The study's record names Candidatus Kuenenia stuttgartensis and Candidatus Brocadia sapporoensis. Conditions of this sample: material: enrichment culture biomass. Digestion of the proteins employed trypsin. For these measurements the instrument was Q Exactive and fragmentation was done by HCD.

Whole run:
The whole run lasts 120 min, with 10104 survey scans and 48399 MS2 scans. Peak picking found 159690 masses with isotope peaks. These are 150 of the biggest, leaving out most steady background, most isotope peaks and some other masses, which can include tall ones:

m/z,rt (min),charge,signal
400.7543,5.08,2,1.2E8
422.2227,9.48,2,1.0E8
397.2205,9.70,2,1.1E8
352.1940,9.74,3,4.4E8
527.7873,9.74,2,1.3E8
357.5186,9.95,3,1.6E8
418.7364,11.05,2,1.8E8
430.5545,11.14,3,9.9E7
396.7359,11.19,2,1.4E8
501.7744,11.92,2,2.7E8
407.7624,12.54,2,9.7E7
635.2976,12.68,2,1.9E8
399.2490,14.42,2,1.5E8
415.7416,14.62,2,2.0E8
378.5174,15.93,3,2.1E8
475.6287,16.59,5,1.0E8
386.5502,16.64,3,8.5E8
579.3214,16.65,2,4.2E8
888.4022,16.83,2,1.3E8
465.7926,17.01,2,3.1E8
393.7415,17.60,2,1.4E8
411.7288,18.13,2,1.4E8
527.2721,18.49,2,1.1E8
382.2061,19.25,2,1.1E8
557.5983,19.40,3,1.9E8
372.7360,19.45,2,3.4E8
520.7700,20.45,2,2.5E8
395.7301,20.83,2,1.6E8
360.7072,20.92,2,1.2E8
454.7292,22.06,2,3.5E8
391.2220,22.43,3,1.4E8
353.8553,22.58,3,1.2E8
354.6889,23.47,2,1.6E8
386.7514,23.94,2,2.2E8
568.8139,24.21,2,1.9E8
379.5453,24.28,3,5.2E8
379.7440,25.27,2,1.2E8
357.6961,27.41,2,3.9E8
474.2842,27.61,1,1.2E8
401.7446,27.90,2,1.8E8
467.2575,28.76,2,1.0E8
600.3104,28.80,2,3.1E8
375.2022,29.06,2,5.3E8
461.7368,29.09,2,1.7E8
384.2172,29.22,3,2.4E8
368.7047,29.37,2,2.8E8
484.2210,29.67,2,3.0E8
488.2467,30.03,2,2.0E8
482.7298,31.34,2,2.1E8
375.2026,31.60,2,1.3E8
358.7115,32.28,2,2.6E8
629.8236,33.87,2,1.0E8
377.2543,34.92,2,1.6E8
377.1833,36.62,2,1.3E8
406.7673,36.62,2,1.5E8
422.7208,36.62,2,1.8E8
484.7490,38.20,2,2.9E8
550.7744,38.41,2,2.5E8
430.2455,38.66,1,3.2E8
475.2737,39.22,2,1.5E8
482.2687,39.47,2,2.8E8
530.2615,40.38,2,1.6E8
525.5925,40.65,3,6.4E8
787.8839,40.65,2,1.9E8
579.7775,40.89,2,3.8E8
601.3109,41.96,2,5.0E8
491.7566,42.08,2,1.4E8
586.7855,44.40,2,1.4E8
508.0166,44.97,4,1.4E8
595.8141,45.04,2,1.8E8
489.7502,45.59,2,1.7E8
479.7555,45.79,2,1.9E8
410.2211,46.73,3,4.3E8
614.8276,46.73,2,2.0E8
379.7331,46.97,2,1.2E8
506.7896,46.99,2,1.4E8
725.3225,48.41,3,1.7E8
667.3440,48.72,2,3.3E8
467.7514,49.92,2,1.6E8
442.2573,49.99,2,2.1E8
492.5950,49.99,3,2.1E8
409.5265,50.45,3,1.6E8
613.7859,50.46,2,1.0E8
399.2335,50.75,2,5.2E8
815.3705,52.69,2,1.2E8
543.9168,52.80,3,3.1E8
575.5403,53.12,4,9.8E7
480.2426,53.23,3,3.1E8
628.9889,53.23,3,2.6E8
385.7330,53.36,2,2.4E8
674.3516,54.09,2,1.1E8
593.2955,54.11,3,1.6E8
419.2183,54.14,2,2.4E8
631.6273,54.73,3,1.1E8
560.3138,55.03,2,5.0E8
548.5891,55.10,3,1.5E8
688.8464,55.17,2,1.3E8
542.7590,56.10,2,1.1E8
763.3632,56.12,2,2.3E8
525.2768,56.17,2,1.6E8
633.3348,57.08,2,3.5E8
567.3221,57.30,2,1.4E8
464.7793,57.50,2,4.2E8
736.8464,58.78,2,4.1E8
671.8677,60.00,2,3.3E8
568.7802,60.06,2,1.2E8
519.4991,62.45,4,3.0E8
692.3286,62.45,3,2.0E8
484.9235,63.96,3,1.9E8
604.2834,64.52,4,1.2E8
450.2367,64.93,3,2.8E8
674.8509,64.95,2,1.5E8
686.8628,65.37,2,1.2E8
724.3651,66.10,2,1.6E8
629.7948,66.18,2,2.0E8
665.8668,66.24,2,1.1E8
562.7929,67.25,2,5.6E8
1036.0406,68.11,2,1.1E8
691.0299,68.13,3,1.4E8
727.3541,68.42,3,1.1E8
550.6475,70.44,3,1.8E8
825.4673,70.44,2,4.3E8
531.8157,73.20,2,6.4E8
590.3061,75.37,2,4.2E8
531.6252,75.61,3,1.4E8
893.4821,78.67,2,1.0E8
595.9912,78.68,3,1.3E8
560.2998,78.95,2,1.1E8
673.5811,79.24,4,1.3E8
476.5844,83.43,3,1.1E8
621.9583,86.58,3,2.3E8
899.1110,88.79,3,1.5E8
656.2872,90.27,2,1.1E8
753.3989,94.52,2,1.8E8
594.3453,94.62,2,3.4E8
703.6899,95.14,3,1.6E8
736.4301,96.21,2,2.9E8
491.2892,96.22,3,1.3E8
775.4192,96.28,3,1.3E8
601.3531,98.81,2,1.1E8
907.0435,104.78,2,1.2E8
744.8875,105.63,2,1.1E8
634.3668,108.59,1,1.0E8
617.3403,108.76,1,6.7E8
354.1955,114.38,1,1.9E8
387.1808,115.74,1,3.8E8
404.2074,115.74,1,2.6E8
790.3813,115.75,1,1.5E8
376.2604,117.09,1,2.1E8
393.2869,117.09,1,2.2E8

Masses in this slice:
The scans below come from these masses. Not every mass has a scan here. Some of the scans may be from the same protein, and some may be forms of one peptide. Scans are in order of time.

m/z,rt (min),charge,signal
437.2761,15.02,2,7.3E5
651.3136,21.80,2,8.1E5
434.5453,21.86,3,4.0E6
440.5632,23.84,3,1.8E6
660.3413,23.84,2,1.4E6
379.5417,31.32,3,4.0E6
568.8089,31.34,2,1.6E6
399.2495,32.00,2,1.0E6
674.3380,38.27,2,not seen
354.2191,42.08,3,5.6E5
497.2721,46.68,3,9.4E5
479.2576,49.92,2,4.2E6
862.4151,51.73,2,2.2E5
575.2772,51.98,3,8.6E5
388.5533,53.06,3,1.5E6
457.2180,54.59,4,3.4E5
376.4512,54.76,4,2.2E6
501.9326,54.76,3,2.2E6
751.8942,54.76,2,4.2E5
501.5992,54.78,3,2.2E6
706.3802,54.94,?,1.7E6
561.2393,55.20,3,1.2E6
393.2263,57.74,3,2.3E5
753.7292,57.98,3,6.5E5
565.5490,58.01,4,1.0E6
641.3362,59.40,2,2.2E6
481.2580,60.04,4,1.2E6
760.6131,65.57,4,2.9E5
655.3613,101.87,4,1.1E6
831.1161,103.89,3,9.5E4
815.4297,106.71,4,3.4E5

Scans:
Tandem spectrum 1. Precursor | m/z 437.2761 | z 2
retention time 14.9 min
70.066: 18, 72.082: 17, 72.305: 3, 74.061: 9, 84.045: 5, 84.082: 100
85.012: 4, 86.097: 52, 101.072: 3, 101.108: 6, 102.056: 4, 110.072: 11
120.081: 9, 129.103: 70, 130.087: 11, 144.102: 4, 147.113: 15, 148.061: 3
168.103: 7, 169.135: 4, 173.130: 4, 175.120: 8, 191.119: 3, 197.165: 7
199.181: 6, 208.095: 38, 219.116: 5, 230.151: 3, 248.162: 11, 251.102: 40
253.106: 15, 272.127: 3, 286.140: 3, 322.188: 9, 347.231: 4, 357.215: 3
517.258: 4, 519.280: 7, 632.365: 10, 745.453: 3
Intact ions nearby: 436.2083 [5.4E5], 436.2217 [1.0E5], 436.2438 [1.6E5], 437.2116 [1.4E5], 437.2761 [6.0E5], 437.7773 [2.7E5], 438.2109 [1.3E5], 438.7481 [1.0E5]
Labelled peaks: 147.113 y1+ +K, 248.162 y2+ +T, 347.231 y3+ +V, 519.280 y5+ +GD, 632.365 y6+ +I, 745.453 y7+ +L, 129.103 y1-H2O+, 130.087 y1-NH3+, 230.151 y2-H2O+, 101.108 a1+, 272.127 int. GDV, 286.140 int. IGD, 72.082 immonium V, 74.061 immonium T, 84.082 immonium K-NH3, 86.097 immonium L/I
Suggested sequence: KLIGDVTK
Confidence: 99%

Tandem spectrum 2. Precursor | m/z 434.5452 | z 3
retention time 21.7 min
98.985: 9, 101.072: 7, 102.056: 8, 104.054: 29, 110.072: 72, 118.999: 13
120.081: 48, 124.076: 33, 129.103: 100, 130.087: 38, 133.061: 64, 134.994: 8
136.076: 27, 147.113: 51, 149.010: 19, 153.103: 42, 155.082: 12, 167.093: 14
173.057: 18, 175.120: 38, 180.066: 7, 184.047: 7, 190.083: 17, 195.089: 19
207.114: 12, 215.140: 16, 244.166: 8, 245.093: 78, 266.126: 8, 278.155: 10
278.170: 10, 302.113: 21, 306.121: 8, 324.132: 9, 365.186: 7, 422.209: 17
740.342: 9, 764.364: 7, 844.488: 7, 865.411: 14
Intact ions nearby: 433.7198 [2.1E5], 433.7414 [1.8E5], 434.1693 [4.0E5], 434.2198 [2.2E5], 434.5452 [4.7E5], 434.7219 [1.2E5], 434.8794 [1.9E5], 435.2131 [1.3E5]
Labelled peaks: 147.113 y1+ +K, 278.155 y2+ +M, 365.186 y3+ +S, 422.209 y4+ +G, 764.364 y7+ +DNI, 865.411 y8+ +T, 129.103 y1-H2O+, 130.087 y1-NH3+, 215.140 a2+, 306.121 int. EGH-H2O, 324.132 int. EGH, 102.056 immonium E, 104.054 immonium M, 110.072 immonium H
Suggested sequence: IEGHTDNIGSMK
Confidence: 99%

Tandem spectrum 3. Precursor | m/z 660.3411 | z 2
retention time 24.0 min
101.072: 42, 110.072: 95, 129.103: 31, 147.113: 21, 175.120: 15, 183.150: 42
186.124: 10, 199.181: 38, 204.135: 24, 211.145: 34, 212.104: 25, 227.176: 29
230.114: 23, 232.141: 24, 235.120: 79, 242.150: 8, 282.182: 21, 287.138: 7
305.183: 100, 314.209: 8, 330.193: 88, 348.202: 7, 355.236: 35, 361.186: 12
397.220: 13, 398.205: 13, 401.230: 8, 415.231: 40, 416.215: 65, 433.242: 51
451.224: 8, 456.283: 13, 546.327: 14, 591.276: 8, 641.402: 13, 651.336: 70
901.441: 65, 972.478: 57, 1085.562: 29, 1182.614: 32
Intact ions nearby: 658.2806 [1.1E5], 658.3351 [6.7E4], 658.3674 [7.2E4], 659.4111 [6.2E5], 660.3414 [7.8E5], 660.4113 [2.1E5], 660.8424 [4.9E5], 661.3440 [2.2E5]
Labelled peaks: 175.120 y1+ +R, 232.141 y2+ +G, 361.186 y3+ +E, 591.276 y5+ +TE, 901.441 y8+ +PNV, 451.224 y8++, 972.478 y9+ +A, 1085.562 y10+ +I, 1182.614 y11+ +P, 235.120 b2+ +HP, 348.202 b3+ +I, 330.193 b3-H2O+, 401.230 b4-H2O+, 651.336 precursor-H2O++, 183.150 int. PI-CO, 211.145 int. PI, 212.104 int. PN, 282.182 int. PIA, 110.072 immonium H
Suggested sequence: HPIAPNVTEEGR
Confidence: 99%

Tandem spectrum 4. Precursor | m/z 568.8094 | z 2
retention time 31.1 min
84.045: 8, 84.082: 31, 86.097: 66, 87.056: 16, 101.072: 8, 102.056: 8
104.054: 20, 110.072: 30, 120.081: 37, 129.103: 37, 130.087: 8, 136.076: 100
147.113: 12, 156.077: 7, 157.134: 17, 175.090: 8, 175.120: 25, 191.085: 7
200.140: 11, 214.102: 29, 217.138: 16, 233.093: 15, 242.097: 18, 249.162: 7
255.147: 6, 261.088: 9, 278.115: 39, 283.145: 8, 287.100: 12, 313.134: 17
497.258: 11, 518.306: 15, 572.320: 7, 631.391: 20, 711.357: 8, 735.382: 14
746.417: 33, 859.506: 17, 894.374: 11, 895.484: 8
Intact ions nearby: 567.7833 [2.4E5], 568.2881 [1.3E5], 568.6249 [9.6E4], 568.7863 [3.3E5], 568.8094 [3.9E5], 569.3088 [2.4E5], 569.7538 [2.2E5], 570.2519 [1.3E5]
Labelled peaks: 175.120 y1+ +R, 518.306 y4+ +SQK, 631.391 y5+ +L, 746.417 y6+ +D, 859.506 y7+ +I, 278.115 b2+ +YN, 261.088 b2-NH3+, 84.045 immonium Q-NH3, 84.082 immonium K-NH3, 86.097 immonium L/I, 87.056 immonium N, 101.072 immonium Q, 136.076 immonium Y
Suggested sequence: YNIDLSQKR
Confidence: 99%

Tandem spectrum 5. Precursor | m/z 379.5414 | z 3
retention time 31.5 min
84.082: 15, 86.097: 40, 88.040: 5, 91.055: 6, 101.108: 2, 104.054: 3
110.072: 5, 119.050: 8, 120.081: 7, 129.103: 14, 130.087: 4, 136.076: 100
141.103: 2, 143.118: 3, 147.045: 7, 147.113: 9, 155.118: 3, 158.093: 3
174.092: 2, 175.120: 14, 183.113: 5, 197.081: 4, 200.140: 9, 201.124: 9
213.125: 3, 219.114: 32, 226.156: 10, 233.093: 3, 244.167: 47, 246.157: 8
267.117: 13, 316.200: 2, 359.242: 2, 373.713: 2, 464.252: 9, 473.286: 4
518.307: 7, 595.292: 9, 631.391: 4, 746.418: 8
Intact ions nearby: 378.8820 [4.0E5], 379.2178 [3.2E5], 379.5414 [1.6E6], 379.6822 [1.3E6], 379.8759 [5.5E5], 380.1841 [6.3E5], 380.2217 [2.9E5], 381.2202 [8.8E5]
Same neutral mass as scan 4, in a different charge state and at about the same time. The peaks in common include scan 4's y1+, y4+, y5+ and y6+.
Labelled peaks: 175.120 y1+ +R, 518.307 y4+ +SQK, 631.391 y5+ +L, 316.200 y5++, 746.418 y6+ +D, 373.713 y6++, 158.093 y1-NH3+, 183.113 int. LS-H2O, 201.124 int. LS, 84.082 immonium K-NH3, 86.097 immonium L/I, 88.040 immonium D, 101.108 immonium K, 136.076 immonium Y
Suggested sequence: YNIDLSQKR
Confidence: 99%

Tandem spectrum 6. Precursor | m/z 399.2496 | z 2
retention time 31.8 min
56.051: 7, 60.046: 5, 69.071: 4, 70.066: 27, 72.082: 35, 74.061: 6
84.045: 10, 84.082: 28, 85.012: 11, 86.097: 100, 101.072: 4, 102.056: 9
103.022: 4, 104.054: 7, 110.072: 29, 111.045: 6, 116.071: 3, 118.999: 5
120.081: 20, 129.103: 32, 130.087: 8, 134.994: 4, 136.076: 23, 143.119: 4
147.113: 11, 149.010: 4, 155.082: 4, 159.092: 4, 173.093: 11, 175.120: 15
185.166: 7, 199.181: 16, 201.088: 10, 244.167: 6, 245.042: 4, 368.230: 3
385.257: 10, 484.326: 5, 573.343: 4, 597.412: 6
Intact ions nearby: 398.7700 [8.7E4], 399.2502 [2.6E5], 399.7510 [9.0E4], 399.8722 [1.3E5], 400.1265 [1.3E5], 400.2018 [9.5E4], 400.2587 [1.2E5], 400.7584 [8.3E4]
Labelled peaks: 175.120 y1+ +R, 385.257 y3+ +PI, 484.326 y4+ +V, 597.412 y5+ +I, 201.088 b2+ +AE, 368.230 y3-NH3+, 173.093 a2+, 70.066 immonium P, 72.082 immonium V, 84.045 immonium E-H2O, 86.097 immonium L/I, 102.056 immonium E
Suggested sequence: AEIVPIR
Confidence: 90%

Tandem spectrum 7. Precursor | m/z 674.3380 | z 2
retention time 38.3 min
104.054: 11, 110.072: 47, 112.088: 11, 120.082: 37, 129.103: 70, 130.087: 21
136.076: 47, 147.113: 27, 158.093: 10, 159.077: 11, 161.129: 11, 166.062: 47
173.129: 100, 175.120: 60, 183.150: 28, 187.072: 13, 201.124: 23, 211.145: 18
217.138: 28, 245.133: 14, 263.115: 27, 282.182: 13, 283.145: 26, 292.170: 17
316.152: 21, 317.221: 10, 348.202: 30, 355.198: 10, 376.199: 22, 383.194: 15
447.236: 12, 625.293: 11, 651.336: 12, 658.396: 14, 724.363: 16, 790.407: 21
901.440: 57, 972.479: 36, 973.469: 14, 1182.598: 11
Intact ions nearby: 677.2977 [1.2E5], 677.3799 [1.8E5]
Labelled peaks: 175.120 y1+ +R, 901.440 y8+, 972.479 y9+ +A, 166.062 b1+ +[+27.9949]-H, 263.115 b2+ +P, 376.199 b3+ +I, 447.236 b4+ +A, 158.093 y1-NH3+, 348.202 a3+, 282.182 int. PIA, 110.072 immonium H, 112.088 immonium R-NH3
Suggested sequence: [+27.9949]-HPIAPNVTEEGR
Confidence: 40%

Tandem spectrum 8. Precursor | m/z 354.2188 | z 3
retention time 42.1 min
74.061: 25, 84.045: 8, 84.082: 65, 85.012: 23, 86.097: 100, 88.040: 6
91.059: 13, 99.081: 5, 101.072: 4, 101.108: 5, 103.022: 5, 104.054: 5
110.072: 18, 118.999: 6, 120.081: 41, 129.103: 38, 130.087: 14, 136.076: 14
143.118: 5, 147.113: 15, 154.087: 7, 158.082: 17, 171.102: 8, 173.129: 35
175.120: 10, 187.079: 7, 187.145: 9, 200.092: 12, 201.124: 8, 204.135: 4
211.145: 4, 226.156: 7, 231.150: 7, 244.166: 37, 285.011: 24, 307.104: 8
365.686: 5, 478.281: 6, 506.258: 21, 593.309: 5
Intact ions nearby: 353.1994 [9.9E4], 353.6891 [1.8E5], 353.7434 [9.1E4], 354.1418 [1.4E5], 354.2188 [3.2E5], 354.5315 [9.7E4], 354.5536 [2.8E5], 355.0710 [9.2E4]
Labelled peaks: 147.113 y1+ +K, 74.061 y1++, 244.166 y2+ +P, 129.103 y1-H2O+, 130.087 y1-NH3+, 226.156 y2-H2O+, 211.145 b2-NH3+, 101.108 a1+, 84.082 immonium K-NH3, 86.097 immonium L/I, 88.040 immonium D, 120.081 immonium F
Suggested sequence: KVFLTDIPK
Confidence: 85%

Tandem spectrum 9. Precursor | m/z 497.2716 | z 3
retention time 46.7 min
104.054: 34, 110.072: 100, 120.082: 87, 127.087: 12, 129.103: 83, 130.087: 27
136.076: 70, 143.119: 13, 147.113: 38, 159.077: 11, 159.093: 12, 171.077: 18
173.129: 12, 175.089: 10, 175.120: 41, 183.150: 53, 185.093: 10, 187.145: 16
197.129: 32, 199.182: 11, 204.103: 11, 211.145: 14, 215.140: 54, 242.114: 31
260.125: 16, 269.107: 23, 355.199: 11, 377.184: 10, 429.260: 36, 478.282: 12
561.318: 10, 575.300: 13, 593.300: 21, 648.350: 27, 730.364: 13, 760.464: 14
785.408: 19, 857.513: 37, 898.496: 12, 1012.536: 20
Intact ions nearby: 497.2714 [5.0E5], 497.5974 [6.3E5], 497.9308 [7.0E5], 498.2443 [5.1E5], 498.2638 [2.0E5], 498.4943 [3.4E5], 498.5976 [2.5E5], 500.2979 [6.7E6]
Labelled peaks: 147.113 y1+ +K, 760.464 y7+, 857.513 y8+ +P, 429.260 y8++, 129.103 y1-H2O+, 130.087 y1-NH3+, 215.140 a2+, 242.114 int. PSG, 260.125 int. TSA, 355.199 int. PSGI, 104.054 immonium M
Suggested sequence: ELTSAMPSGIKVEK
Confidence: 60%

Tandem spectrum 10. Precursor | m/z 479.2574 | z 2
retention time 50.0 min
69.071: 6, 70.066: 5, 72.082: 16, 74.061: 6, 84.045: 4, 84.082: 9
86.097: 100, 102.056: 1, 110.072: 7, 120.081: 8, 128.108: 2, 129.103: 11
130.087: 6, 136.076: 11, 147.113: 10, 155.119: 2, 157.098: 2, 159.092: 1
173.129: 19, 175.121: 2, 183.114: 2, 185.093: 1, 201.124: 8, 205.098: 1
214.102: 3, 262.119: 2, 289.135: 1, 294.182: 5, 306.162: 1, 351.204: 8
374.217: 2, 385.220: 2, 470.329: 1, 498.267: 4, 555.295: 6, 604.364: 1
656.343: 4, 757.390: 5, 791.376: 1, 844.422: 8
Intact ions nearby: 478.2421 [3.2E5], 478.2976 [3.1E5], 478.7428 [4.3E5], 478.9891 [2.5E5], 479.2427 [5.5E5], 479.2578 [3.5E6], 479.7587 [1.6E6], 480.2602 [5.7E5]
Labelled peaks: 147.113 y1+ +K, 294.182 y2+ +F, 351.204 y3+ +G, 555.295 y5+ +GF, 656.343 y6+ +T, 757.390 y7+ +T, 844.422 y8+ +S, 201.124 b2+ +IS, 129.103 y1-H2O+, 130.087 y1-NH3+, 183.114 b2-H2O+, 173.129 a2+, 205.098 int. GF, 262.119 int. GFG, 74.061 immonium T, 84.082 immonium K-NH3, 86.097 immonium L/I, 120.081 immonium F
Suggested sequence: ISTTGFGFK
Confidence: 99%

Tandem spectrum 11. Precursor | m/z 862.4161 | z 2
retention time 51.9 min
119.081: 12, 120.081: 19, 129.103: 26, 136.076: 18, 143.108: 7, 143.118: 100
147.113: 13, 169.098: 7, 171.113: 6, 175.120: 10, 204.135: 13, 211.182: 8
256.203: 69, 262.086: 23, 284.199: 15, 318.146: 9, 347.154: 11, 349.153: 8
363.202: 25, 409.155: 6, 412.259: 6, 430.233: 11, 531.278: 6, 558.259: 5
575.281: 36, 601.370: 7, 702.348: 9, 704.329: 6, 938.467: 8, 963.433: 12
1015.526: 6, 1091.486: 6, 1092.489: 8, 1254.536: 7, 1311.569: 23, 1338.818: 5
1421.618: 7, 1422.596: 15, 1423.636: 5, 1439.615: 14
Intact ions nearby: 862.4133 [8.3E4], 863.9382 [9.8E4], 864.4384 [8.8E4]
Labelled peaks: 147.113 y1+ +K, 204.135 y2+ +G, 430.233 y4+ +PE, 531.278 y5+ +T, 702.348 y7+ +GN, 938.467 y9+ +HV, 262.086 b2+ +TC[+57.0215], 409.155 b3+ +F, 129.103 y1-H2O+, 120.081 immonium F, 136.076 immonium Y
Suggested sequence: TC[+57.0215]FYTIHVGNTPEGK
Confidence: 99%

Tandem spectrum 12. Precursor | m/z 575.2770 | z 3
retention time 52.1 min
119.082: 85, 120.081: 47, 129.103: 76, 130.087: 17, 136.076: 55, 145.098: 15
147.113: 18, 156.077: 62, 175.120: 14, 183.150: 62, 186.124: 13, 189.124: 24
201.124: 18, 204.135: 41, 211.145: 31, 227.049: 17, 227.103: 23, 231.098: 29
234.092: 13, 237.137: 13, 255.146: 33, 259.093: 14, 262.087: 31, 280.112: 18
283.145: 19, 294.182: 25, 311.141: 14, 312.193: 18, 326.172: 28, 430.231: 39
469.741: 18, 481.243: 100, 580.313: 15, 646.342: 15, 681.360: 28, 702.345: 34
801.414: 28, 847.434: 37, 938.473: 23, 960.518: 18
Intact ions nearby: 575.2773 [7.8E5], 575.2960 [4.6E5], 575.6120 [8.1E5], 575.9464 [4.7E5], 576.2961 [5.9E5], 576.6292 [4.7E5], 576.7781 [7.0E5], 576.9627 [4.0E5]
The same neutral mass as scan 11, in a different charge state and at about the same time. Shared peaks include scan 11's b2+, y1+, y2+, y4+, y7+ and y9+.
Labelled peaks: 147.113 y1+ +K, 204.135 y2+ +G, 430.231 y4+ +PE, 702.345 y7+ +GNT, 801.414 y8+ +V, 938.473 y9+ +H, 469.741 y9++, 262.087 b2+ +TC[+57.0215], 129.103 y1-H2O+, 130.087 y1-NH3+, 186.124 y2-H2O+, 234.092 a2+, 120.081 immonium F, 136.076 immonium Y
Suggested sequence: TC[+57.0215]FYTIHVGNTPEGK
Confidence: 99%

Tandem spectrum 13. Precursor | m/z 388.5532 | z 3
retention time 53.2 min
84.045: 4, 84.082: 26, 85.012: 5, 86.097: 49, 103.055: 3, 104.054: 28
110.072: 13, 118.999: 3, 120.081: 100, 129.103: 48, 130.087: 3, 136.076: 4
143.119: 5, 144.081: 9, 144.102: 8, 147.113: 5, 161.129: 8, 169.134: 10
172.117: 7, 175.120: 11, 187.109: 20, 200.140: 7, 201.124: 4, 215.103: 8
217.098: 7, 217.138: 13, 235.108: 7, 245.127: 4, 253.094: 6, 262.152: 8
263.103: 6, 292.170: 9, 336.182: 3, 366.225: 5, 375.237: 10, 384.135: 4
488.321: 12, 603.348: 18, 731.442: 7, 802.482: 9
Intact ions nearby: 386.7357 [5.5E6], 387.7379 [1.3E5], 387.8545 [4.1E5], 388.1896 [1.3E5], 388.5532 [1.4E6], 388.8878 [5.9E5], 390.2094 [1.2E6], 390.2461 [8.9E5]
Labelled peaks: 175.120 y1+ +R, 262.152 y2+ +S, 375.237 y3+ +I, 488.321 y4+ +I, 603.348 y5+ +D, 731.442 y6+ +K, 366.225 y6++, 802.482 y7+ +A, 263.103 b2+ +FD, 245.127 y2-NH3+, 235.108 a2+, 187.109 int. DV-CO, 200.140 int. AK, 201.124 int. IS, 215.103 int. DV, 84.082 immonium K-NH3, 86.097 immonium L/I, 120.081 immonium F
Suggested sequence: FDVAKDIISR
Confidence: 99%

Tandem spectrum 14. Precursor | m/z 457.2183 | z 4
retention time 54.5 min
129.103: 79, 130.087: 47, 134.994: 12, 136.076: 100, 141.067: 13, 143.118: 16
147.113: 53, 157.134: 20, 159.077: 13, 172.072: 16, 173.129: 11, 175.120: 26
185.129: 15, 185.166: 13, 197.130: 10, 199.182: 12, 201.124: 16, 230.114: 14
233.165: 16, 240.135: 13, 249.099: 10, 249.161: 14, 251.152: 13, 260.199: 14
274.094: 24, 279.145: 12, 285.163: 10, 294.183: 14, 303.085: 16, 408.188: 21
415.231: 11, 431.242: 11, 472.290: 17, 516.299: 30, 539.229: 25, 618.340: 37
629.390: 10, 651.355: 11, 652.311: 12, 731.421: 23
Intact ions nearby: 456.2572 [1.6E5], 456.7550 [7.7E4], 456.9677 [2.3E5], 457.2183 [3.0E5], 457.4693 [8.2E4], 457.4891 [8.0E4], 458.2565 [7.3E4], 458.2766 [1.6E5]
Labelled peaks: 147.113 y1+ +K, 294.183 y2+ +F, 431.242 y3+ +H, 129.103 y1-H2O+, 130.087 y1-NH3+, 136.076 immonium Y
Suggested sequence: KFDHTYLNDMEHFK selected as M+1
Confidence: 30%

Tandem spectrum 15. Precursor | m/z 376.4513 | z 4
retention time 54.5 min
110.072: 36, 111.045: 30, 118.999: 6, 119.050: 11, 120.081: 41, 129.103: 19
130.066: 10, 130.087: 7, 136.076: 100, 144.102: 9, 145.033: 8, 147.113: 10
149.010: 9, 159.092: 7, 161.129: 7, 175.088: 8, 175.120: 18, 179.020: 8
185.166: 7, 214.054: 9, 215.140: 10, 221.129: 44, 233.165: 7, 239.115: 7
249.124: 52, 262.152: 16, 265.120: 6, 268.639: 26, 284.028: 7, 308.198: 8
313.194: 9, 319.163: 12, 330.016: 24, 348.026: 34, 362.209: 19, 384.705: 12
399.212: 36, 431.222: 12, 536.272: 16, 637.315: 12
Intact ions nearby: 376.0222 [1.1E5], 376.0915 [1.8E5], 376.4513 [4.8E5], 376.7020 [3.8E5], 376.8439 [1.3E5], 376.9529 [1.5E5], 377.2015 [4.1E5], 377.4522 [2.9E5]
Labelled peaks: 175.120 y1+ +R, 262.152 y2+ +S, 399.212 y3+ +H, 536.272 y4+ +H, 268.639 y4++, 637.315 y5+ +T, 319.163 y5++, 249.124 b2+ +TF, 362.209 b3+ +I, 431.222 y7-H2O++, 221.129 a2+, 215.140 int. LT, 239.115 int. TH, 110.072 immonium H, 120.081 immonium F, 136.076 immonium Y
Suggested sequence: TFIVYELTHHSR
Confidence: 99%

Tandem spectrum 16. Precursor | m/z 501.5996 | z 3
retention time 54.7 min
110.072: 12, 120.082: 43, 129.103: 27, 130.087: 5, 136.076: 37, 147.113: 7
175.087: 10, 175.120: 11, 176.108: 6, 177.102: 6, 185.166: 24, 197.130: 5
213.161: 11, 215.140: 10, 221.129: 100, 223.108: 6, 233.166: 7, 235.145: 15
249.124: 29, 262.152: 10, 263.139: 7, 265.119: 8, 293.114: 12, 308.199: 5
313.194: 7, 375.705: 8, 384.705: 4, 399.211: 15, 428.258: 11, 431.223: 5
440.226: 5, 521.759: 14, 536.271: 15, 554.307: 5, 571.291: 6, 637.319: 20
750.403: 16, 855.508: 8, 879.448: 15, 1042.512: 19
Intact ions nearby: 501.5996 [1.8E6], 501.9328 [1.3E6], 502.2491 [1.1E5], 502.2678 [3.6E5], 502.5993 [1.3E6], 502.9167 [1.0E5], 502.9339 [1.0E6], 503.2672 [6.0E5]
Same neutral mass as scan 15, in a different charge state and at about the same time. Recurring here: that scan's b2+, y1+, y2+, y3+, y4+ and y5+.
Labelled peaks: 175.120 y1+ +R, 262.152 y2+ +S, 399.211 y3+ +H, 536.271 y4+ +H, 637.319 y5+ +T, 750.403 y6+ +L, 375.705 y6++, 879.448 y7+ +E, 440.226 y7++, 1042.512 y8+ +Y, 521.759 y8++, 571.291 y9++ +V, 249.124 b2+ +TF, 431.223 y7-H2O++, 221.129 a2+, 185.166 int. IV-CO, 197.130 int. LT-H2O, 213.161 int. IV, 215.140 int. LT, 235.145 int. VY-CO, 263.139 int. VY, 265.119 int. YE-CO, 293.114 int. YE, 110.072 immonium H, 120.082 immonium F, 136.076 immonium Y
Suggested sequence: TFIVYELTHHSR
Confidence: 99%

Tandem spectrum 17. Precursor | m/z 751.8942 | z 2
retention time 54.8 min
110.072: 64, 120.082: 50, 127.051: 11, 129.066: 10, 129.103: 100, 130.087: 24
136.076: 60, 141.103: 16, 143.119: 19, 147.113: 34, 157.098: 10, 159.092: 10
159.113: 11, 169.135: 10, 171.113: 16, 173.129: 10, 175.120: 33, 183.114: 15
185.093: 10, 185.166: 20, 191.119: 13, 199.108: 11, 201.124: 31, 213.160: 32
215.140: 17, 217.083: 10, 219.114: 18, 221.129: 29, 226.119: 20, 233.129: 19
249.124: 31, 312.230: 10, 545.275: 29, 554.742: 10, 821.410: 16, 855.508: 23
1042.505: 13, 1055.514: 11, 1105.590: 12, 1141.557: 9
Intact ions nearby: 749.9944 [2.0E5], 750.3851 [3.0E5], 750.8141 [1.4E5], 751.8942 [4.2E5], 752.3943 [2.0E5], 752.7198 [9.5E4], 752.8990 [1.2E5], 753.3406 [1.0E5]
Same neutral mass as scan 16, at another charge and at about the same time. Recurring here: that scan's b2+, y1+ and y8+.
Labelled peaks: 175.120 y1+ +R, 1042.505 y8+, 1141.557 y9+ +V, 249.124 b2+ +TF, 221.129 a2+, 110.072 immonium H, 120.082 immonium F, 136.076 immonium Y
Suggested sequence: TFIVYELTHHSR
Confidence: 90%

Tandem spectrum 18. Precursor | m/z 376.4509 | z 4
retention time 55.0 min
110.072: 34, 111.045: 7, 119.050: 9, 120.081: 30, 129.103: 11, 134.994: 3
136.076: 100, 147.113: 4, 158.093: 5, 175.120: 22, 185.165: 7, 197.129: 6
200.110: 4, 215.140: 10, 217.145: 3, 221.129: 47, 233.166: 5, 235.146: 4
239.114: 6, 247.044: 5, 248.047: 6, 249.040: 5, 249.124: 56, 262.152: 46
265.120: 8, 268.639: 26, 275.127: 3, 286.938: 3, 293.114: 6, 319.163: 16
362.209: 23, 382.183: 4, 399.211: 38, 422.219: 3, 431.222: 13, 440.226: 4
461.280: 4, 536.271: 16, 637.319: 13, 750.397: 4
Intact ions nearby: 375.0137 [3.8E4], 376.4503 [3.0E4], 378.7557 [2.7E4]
Same precursor as scan 15 and at about the same time. The peaks in common include that scan's b3+, y1+, y2+, y3+, y4+, y4++, y5+ and y5++.
Labelled peaks: 175.120 y1+ +R, 262.152 y2+ +S, 399.211 y3+ +H, 200.110 y3++, 536.271 y4+ +H, 268.639 y4++, 637.319 y5+ +T, 319.163 y5++, 750.397 y6+ +L, 440.226 y7++ +E, 249.124 b2+ +TF, 362.209 b3+ +I, 461.280 b4+ +V, 158.093 y1-NH3+, 382.183 y3-NH3+, 431.222 y7-H2O++, 221.129 a2+, 197.129 int. LT-H2O, 215.140 int. LT, 239.114 int. TH, 265.120 int. YE-CO, 275.127 int. HH, 293.114 int. YE, 110.072 immonium H, 120.081 immonium F, 136.076 immonium Y
Suggested sequence: TFIVYELTHHSR
Confidence: 99%

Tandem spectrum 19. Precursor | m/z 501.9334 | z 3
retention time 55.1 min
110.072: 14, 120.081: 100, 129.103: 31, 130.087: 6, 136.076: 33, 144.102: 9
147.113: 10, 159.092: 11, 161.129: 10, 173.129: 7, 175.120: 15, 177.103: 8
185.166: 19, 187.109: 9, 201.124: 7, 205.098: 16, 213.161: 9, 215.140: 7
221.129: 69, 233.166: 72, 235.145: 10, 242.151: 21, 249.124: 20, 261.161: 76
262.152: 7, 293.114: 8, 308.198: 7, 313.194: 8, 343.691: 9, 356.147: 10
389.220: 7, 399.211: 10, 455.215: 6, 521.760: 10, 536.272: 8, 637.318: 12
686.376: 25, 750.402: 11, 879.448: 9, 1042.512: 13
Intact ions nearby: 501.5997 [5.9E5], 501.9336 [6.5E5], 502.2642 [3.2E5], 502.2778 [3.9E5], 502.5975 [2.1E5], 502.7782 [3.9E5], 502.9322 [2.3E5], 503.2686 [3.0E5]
Labelled peaks: 175.120 y1+ +R, 262.152 y2+ +S, 399.211 y3+ +H, 536.272 y4+ +H, 637.318 y5+ +T, 750.402 y6+ +L, 879.448 y7+ +E, 1042.512 y8+ +Y, 521.760 y8++, 249.124 b2+ +TF, 221.129 a2+, 185.166 int. IV-CO, 213.161 int. IV, 215.140 int. LT, 233.166 int. FI-CO, 261.161 int. FI, 293.114 int. YE, 110.072 immonium H, 120.081 immonium F, 136.076 immonium Y
Suggested sequence: TFIVYELTHHSR selected as M+1
Confidence: 99%

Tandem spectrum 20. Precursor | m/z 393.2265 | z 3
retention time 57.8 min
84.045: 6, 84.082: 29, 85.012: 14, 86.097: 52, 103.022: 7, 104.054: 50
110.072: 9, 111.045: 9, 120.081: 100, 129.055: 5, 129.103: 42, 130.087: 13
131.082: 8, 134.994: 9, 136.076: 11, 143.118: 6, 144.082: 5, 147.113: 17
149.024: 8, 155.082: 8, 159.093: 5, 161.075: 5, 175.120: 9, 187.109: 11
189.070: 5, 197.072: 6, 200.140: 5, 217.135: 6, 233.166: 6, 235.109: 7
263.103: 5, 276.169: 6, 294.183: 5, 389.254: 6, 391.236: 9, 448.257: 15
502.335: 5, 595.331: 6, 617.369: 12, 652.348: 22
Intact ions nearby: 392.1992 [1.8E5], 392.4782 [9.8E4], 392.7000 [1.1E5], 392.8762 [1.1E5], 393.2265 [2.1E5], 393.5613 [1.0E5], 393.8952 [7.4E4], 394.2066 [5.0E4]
Against scan 13, this peptide measures about 14.02 Da heavier. Shared peaks include scan 13's b2+. Shifted by that mass: that scan's y2+ to 276.169, y3+ to 389.254, y4+ to 502.335, y5+ to 617.369.
Labelled peaks: 276.169 y2+ +SR[+14.0157], 389.254 y3+ +I, 502.335 y4+ +I, 617.369 y5+ +D, 263.103 b2+ +FD, 235.109 a2+, 84.082 immonium K-NH3, 86.097 immonium L/I, 120.081 immonium F
Suggested sequence: FDVAKDIISR[+14.0157]
Confidence: 50%

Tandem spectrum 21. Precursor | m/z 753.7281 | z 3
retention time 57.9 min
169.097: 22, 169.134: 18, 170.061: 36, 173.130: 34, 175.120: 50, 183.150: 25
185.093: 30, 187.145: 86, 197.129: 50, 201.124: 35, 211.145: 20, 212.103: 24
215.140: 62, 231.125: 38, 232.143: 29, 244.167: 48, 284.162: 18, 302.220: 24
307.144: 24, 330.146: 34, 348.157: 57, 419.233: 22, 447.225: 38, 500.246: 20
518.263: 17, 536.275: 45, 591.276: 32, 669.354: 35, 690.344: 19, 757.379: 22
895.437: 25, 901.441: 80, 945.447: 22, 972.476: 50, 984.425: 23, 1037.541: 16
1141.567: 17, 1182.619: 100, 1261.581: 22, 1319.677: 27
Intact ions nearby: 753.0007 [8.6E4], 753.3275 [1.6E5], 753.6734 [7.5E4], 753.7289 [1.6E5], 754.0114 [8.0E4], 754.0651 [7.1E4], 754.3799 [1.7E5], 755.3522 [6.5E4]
Labelled peaks: 175.120 y1+ +R, 232.143 y2+ +G, 591.276 y5+ +TEE, 690.344 y6+ +V, 901.441 y8+ +PN, 972.476 y9+ +A, 1182.619 y11+ +PI, 1319.677 y12+ +H, 201.124 b2+ +IS, 284.162 b3-H2O+, 173.130 a2+
Suggested sequence: ISTTGFGFKHPIAPNVTEEGR selected as M+1
Confidence: 90%

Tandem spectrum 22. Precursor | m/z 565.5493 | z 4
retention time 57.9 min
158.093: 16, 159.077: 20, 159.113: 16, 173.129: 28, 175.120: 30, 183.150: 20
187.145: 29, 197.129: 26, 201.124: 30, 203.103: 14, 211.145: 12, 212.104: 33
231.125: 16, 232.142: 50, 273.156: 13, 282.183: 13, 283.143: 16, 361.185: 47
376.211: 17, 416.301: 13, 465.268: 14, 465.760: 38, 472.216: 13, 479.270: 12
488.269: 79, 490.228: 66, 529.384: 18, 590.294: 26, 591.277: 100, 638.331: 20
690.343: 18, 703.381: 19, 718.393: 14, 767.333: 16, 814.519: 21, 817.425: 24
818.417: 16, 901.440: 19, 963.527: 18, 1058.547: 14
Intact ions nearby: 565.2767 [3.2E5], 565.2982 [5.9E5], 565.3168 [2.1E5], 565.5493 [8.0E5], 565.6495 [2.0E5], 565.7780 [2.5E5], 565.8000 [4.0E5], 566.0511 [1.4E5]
Labelled peaks: 175.120 y1+ +R, 232.142 y2+ +G, 361.185 y3+ +E, 490.228 y4+ +E, 591.277 y5+ +T, 690.343 y6+ +V, 901.440 y8+ +PN, 201.124 b2+ +IS, 158.093 y1-NH3+, 472.216 y4-H2O+, 817.425 y15-H2O++, 1058.547 b10-H2O+, 173.129 a2+, 159.077 int. TG, 183.150 int. PI-CO, 203.103 int. TT, 211.145 int. PI, 212.104 int. PN, 282.183 int. PIA, 283.143 int. APN
Suggested sequence: ISTTGFGFKHPIAPNVTEEGR selected as M+1
Confidence: 90%

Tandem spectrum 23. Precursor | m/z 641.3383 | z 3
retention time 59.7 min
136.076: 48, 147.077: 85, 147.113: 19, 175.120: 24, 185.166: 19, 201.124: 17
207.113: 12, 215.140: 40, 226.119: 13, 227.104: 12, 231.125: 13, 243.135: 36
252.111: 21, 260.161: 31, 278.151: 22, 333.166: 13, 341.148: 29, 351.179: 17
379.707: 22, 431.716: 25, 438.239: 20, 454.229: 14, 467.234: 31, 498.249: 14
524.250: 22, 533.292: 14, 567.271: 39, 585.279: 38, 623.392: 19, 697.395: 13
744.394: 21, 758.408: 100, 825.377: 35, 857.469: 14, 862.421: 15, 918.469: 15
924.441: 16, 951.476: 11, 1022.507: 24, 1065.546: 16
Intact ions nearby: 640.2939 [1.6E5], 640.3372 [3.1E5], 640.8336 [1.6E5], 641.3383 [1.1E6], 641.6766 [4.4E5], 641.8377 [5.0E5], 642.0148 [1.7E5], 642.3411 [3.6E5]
Labelled peaks: 147.113 y1+ +K, 533.292 y5+, 758.408 y7+ +PQ, 379.707 y7++, 857.469 y8+ +V, 918.469 b8+, 1065.546 b9+ +F, 201.124 y2-NH3+, 341.148 int. PQD, 454.229 int. PQDL
Suggested sequence: KHPEPLESFVPQDLSAK
Confidence: 90%

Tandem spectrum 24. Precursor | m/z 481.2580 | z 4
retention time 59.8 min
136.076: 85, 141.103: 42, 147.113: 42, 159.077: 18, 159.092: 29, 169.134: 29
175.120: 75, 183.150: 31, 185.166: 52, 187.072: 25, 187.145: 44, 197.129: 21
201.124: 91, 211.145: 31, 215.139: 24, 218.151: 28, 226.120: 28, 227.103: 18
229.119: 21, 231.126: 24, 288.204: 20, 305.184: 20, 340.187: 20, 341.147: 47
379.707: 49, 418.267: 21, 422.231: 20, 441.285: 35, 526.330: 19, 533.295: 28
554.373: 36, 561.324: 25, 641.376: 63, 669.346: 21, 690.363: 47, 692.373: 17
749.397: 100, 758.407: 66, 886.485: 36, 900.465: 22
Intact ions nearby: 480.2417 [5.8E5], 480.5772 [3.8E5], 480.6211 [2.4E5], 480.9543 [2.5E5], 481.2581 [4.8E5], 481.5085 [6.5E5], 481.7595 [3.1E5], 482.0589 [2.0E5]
The same neutral mass as scan 23, at another charge and at about the same time. Shared peaks include scan 23's y1+, y5+, y7+ and y7++.
Labelled peaks: 147.113 y1+ +K, 218.151 y2+ +A, 305.184 y3+ +S, 418.267 y4+ +L, 533.295 y5+ +D, 758.407 y7+ +PQ, 379.707 y7++, 201.124 y2-NH3+, 900.465 b8-H2O+, 340.187 int. EPL, 341.147 int. PQD
Suggested sequence: KHPEPLESFVPQDLSAK
Confidence: 90%

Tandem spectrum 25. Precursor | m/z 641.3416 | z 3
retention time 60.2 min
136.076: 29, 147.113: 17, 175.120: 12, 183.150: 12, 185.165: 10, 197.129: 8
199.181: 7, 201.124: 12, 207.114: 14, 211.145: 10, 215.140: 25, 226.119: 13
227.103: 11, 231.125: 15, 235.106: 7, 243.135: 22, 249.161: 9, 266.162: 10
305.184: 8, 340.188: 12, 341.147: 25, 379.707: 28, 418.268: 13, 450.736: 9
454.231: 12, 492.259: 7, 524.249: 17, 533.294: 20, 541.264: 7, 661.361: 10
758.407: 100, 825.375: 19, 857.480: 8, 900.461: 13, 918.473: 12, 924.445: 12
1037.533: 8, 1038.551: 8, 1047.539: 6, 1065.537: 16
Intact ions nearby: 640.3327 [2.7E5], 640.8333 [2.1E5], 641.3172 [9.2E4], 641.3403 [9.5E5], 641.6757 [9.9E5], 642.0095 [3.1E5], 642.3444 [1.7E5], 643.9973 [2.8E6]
Same neutral mass as scan 24, in a different charge state and at about the same time. Shared peaks include that scan's y1+, y3+, y4+, y5+, y7+ and y7++.
Labelled peaks: 147.113 y1+ +K, 305.184 y3+ +SA, 418.268 y4+ +L, 533.294 y5+ +D, 661.361 y6+ +Q, 758.407 y7+ +P, 379.707 y7++, 857.480 y8+ +V, 266.162 b2+ +KH, 492.259 b4+ +PE, 918.473 b8+, 1065.537 b9+ +F, 201.124 y2-NH3+, 900.461 b8-H2O+, 450.736 b8-H2O++, 1047.539 b9-H2O+, 183.150 int. PL-CO, 197.129 int. VP, 211.145 int. PL, 215.140 int. LE-CO, 226.119 int. PQ, 227.103 int. PE, 243.135 int. LE, 340.188 int. EPL, 341.147 int. PQD, 454.231 int. PQDL, 541.264 int. PQDLS
Suggested sequence: KHPEPLESFVPQDLSAK
Confidence: 99%

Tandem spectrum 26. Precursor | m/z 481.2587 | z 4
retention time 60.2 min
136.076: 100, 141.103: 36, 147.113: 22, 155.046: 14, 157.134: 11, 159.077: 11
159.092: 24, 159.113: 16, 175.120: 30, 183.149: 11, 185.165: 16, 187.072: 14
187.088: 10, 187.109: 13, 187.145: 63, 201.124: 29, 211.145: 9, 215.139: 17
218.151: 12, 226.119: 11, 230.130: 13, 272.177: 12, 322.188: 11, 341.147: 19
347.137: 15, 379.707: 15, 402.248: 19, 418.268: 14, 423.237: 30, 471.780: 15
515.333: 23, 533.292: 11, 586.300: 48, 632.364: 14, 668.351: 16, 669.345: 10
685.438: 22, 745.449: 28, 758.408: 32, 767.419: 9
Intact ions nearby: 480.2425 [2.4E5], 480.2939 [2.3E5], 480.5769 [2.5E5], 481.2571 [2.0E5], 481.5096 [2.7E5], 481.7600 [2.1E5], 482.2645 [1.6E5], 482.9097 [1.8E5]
The same neutral mass as scan 25, at another charge and at about the same time. Recurring here: scan 25's y1+, y4+, y5+, y7+ and y7++.
Labelled peaks: 147.113 y1+ +K, 218.151 y2+ +A, 418.268 y4+ +LS, 533.292 y5+ +D, 758.408 y7+ +PQ, 379.707 y7++, 201.124 y2-NH3+
Suggested sequence: KHPEPLESFVPQDLSAK
Confidence: 90%

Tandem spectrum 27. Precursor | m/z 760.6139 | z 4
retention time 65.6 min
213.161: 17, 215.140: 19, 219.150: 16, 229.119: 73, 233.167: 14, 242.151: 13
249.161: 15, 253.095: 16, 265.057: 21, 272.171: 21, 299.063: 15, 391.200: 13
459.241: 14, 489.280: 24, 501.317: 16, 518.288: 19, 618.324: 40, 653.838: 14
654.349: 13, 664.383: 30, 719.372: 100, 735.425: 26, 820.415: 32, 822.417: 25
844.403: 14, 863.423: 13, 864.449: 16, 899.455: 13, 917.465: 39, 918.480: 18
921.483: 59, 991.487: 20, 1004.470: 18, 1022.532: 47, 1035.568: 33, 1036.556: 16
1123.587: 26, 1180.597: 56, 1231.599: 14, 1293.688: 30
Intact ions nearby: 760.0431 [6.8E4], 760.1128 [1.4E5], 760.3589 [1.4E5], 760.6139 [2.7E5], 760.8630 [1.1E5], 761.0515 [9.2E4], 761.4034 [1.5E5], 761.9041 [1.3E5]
Labelled peaks: 489.280 y4+, 618.324 y5+ +E, 719.372 y6+ +T, 820.415 y7+ +T, 917.465 y8+ +P, 459.241 y8++, 1231.599 y11+ +AEN, 822.417 y14++ +HFK, 391.200 b3+ +KFD, 899.455 y8-H2O+
Suggested sequence: KFDHTYLNDMEHFKAENPTTENISR selected as M+2
Confidence: 85%

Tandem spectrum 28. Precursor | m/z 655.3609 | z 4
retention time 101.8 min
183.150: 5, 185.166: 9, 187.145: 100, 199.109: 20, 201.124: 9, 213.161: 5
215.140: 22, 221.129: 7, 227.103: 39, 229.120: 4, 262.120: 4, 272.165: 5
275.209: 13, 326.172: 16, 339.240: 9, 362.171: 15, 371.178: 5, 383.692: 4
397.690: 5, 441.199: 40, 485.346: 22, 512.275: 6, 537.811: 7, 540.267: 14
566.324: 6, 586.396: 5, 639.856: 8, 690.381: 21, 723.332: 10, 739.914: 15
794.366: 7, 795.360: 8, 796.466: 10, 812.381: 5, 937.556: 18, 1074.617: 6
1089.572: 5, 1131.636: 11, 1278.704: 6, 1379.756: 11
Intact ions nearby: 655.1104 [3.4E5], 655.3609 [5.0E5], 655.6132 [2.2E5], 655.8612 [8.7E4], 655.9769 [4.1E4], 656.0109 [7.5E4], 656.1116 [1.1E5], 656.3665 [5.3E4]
Labelled peaks: 275.209 y2+ +KK, 485.346 y4+ +PL, 586.396 y5+ +T, 937.556 y8+ +GFF, 1074.617 y9+ +H, 537.811 y9++, 1131.636 y10+ +G, 566.324 y10++, 1278.704 y11+ +F, 639.856 y11++, 1379.756 y12+ +T, 690.381 y12++, 739.914 y13++ +V, 215.140 b2+ +TL, 187.145 a2+, 185.166 int. LV-CO, 199.109 int. TP, 201.124 int. VT, 213.161 int. LV, 227.103 int. PE, 229.120 int. EV, 326.172 int. PEV, 339.240 int. PLK, 441.199 int. PEVD, 540.267 int. PEVDV
Suggested sequence: TLPEVDVNSALVTFGHGFFTPLKK selected as M+1
Confidence: 90%

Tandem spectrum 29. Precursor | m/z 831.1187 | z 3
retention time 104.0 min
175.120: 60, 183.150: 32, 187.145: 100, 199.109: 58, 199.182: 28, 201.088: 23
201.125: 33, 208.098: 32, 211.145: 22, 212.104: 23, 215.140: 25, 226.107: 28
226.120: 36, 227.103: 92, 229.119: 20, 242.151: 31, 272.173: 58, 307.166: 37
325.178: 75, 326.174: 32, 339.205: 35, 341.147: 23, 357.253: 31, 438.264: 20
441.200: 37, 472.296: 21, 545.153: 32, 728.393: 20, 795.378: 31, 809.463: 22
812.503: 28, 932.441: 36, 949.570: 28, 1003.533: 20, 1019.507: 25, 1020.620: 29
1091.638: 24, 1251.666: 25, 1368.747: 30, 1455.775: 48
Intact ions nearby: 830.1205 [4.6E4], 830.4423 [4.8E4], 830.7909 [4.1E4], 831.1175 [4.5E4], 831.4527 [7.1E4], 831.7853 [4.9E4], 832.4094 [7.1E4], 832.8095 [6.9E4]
Labelled peaks: 357.253 y3+ +PLK, 809.463 y7+, 1003.533 y9+ +GH, 1251.666 y11+ +TF, 215.140 b2+ +TL, 187.145 a2+
Suggested sequence: TLPEVDVNSALVTFGHGFFTPLK selected as M+2
Confidence: 60%

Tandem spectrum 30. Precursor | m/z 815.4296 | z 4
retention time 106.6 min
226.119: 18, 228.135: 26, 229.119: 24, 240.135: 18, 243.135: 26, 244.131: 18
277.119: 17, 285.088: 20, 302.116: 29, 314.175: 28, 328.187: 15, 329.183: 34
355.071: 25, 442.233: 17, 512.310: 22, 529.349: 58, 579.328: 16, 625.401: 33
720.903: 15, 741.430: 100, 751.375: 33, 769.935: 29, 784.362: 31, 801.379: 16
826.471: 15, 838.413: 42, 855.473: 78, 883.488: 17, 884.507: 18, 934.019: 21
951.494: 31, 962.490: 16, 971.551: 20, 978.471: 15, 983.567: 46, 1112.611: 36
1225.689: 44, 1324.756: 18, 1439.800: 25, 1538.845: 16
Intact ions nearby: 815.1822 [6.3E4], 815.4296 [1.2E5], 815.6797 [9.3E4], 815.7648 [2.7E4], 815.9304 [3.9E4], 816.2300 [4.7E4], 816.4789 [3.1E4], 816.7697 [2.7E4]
Labelled peaks: 529.349 y4+, 741.430 y6+ +PD, 855.473 y7+ +N, 983.567 y8+ +K, 1112.611 y9+ +E, 1225.689 y10+ +L, 1324.756 y11+ +V, 1439.800 y12+ +D, 1538.845 y13+ +V, 769.935 y13++, 826.471 y14++ +I, 883.488 y15++ +N, 934.019 y16++ +T, 302.116 b2+ +WD, 801.379 b6+, 314.175 y5-NH3++, 784.362 b6-NH3+, 228.135 int. NL, 229.119 int. DI, 243.135 int. LE, 277.119 int. EF, 328.187 int. IVD, 329.183 int. NLT, 442.233 int. NIVD
Suggested sequence: WDIKEEFESNLTNIVDVLEKNPDLQIR selected as M+1
Confidence: 95%

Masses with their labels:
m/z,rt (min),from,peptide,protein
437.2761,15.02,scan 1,KLIGDVTK,queD
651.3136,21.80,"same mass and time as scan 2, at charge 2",IEGHTDNIGSMK,Exported protein (Q1Q250)
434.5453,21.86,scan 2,IEGHTDNIGSMK,Exported protein (Q1Q250)
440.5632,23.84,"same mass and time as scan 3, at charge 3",HPIAPNVTEEGR,Exported protein (Q1Q250)
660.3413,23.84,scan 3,HPIAPNVTEEGR,Exported protein (Q1Q250)
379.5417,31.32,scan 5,YNIDLSQKR,Exported protein (Q1Q250)
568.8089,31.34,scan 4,YNIDLSQKR,Exported protein (Q1Q250)
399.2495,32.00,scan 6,AEIVPIR,Exported protein (Q1Q250)
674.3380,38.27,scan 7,[+27.9949]-HPIAPNVTEEGR (only a guess),"Exported protein (Q1Q250), if the peptide is right"
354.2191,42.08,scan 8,KVFLTDIPK,Exported protein (Q1Q250)
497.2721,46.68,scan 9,ELTSAMPSGIKVEK (uncertain),"queD, if the peptide is right"
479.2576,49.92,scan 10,ISTTGFGFK,Exported protein (Q1Q250)
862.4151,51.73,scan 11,TC[+57.0215]FYTIHVGNTPEGK,Exported protein (Q1Q250)
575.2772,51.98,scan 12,TC[+57.0215]FYTIHVGNTPEGK,Exported protein (Q1Q250)
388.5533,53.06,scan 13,FDVAKDIISR,Exported protein (Q1Q250)
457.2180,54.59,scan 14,KFDHTYLNDMEHFK selected as M+1 (only a guess),"queD, if the peptide is right"
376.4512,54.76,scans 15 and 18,TFIVYELTHHSR,Exported protein (Q1Q250)
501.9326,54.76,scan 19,TFIVYELTHHSR selected as M+1,Exported protein (Q1Q250)
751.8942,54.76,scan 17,TFIVYELTHHSR,Exported protein (Q1Q250)
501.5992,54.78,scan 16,TFIVYELTHHSR,Exported protein (Q1Q250)
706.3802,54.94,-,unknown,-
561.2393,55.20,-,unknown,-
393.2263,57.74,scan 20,FDVAKDIISR[+14.0157] (uncertain),"Exported protein (Q1Q250), if the peptide is right"
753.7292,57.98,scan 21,ISTTGFGFKHPIAPNVTEEGR selected as M+1,Exported protein (Q1Q250)
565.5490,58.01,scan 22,ISTTGFGFKHPIAPNVTEEGR selected as M+1,Exported protein (Q1Q250)
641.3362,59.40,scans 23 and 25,KHPEPLESFVPQDLSAK,Exported protein (Q1Q250)
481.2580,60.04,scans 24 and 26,KHPEPLESFVPQDLSAK,Exported protein (Q1Q250)
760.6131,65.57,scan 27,KFDHTYLNDMEHFKAENPTTENISR selected as M+2,queD
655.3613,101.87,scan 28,TLPEVDVNSALVTFGHGFFTPLKK selected as M+1,Exported protein (Q1Q250)
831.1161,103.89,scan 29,TLPEVDVNSALVTFGHGFFTPLK selected as M+2 (uncertain),"Exported protein (Q1Q250), if the peptide is right"
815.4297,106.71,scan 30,WDIKEEFESNLTNIVDVLEKNPDLQIR selected as M+1,Exported protein (Q1Q250)

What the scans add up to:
- Scans 1 and 27: 2 peptides of 6-carboxy-5,6,7,8-tetrahydropterin synthase (queD, Q1Q1D3, Kuenenia stuttgartiensis). These scans cover residues 56-88 of its 121 residues. Scans 9 and 14 may belong here too.
- Scans 2, 3, 4, 5, 6, 8, 10, 11, 12, 13, 15, 16, 17, 18, 19, 21, 22, 23, 24, 25, 26, 28 and 30: 13 peptides of Exported protein (MotB_1, Q1Q250, Kuenenia stuttgartiensis). These scans cover residues 32-48, 86-95, 99-134, 201-215, 248-256, 298-345, 363-383 and 389-395 of its 395 residues. Scans 7, 20 and 29 may belong here too.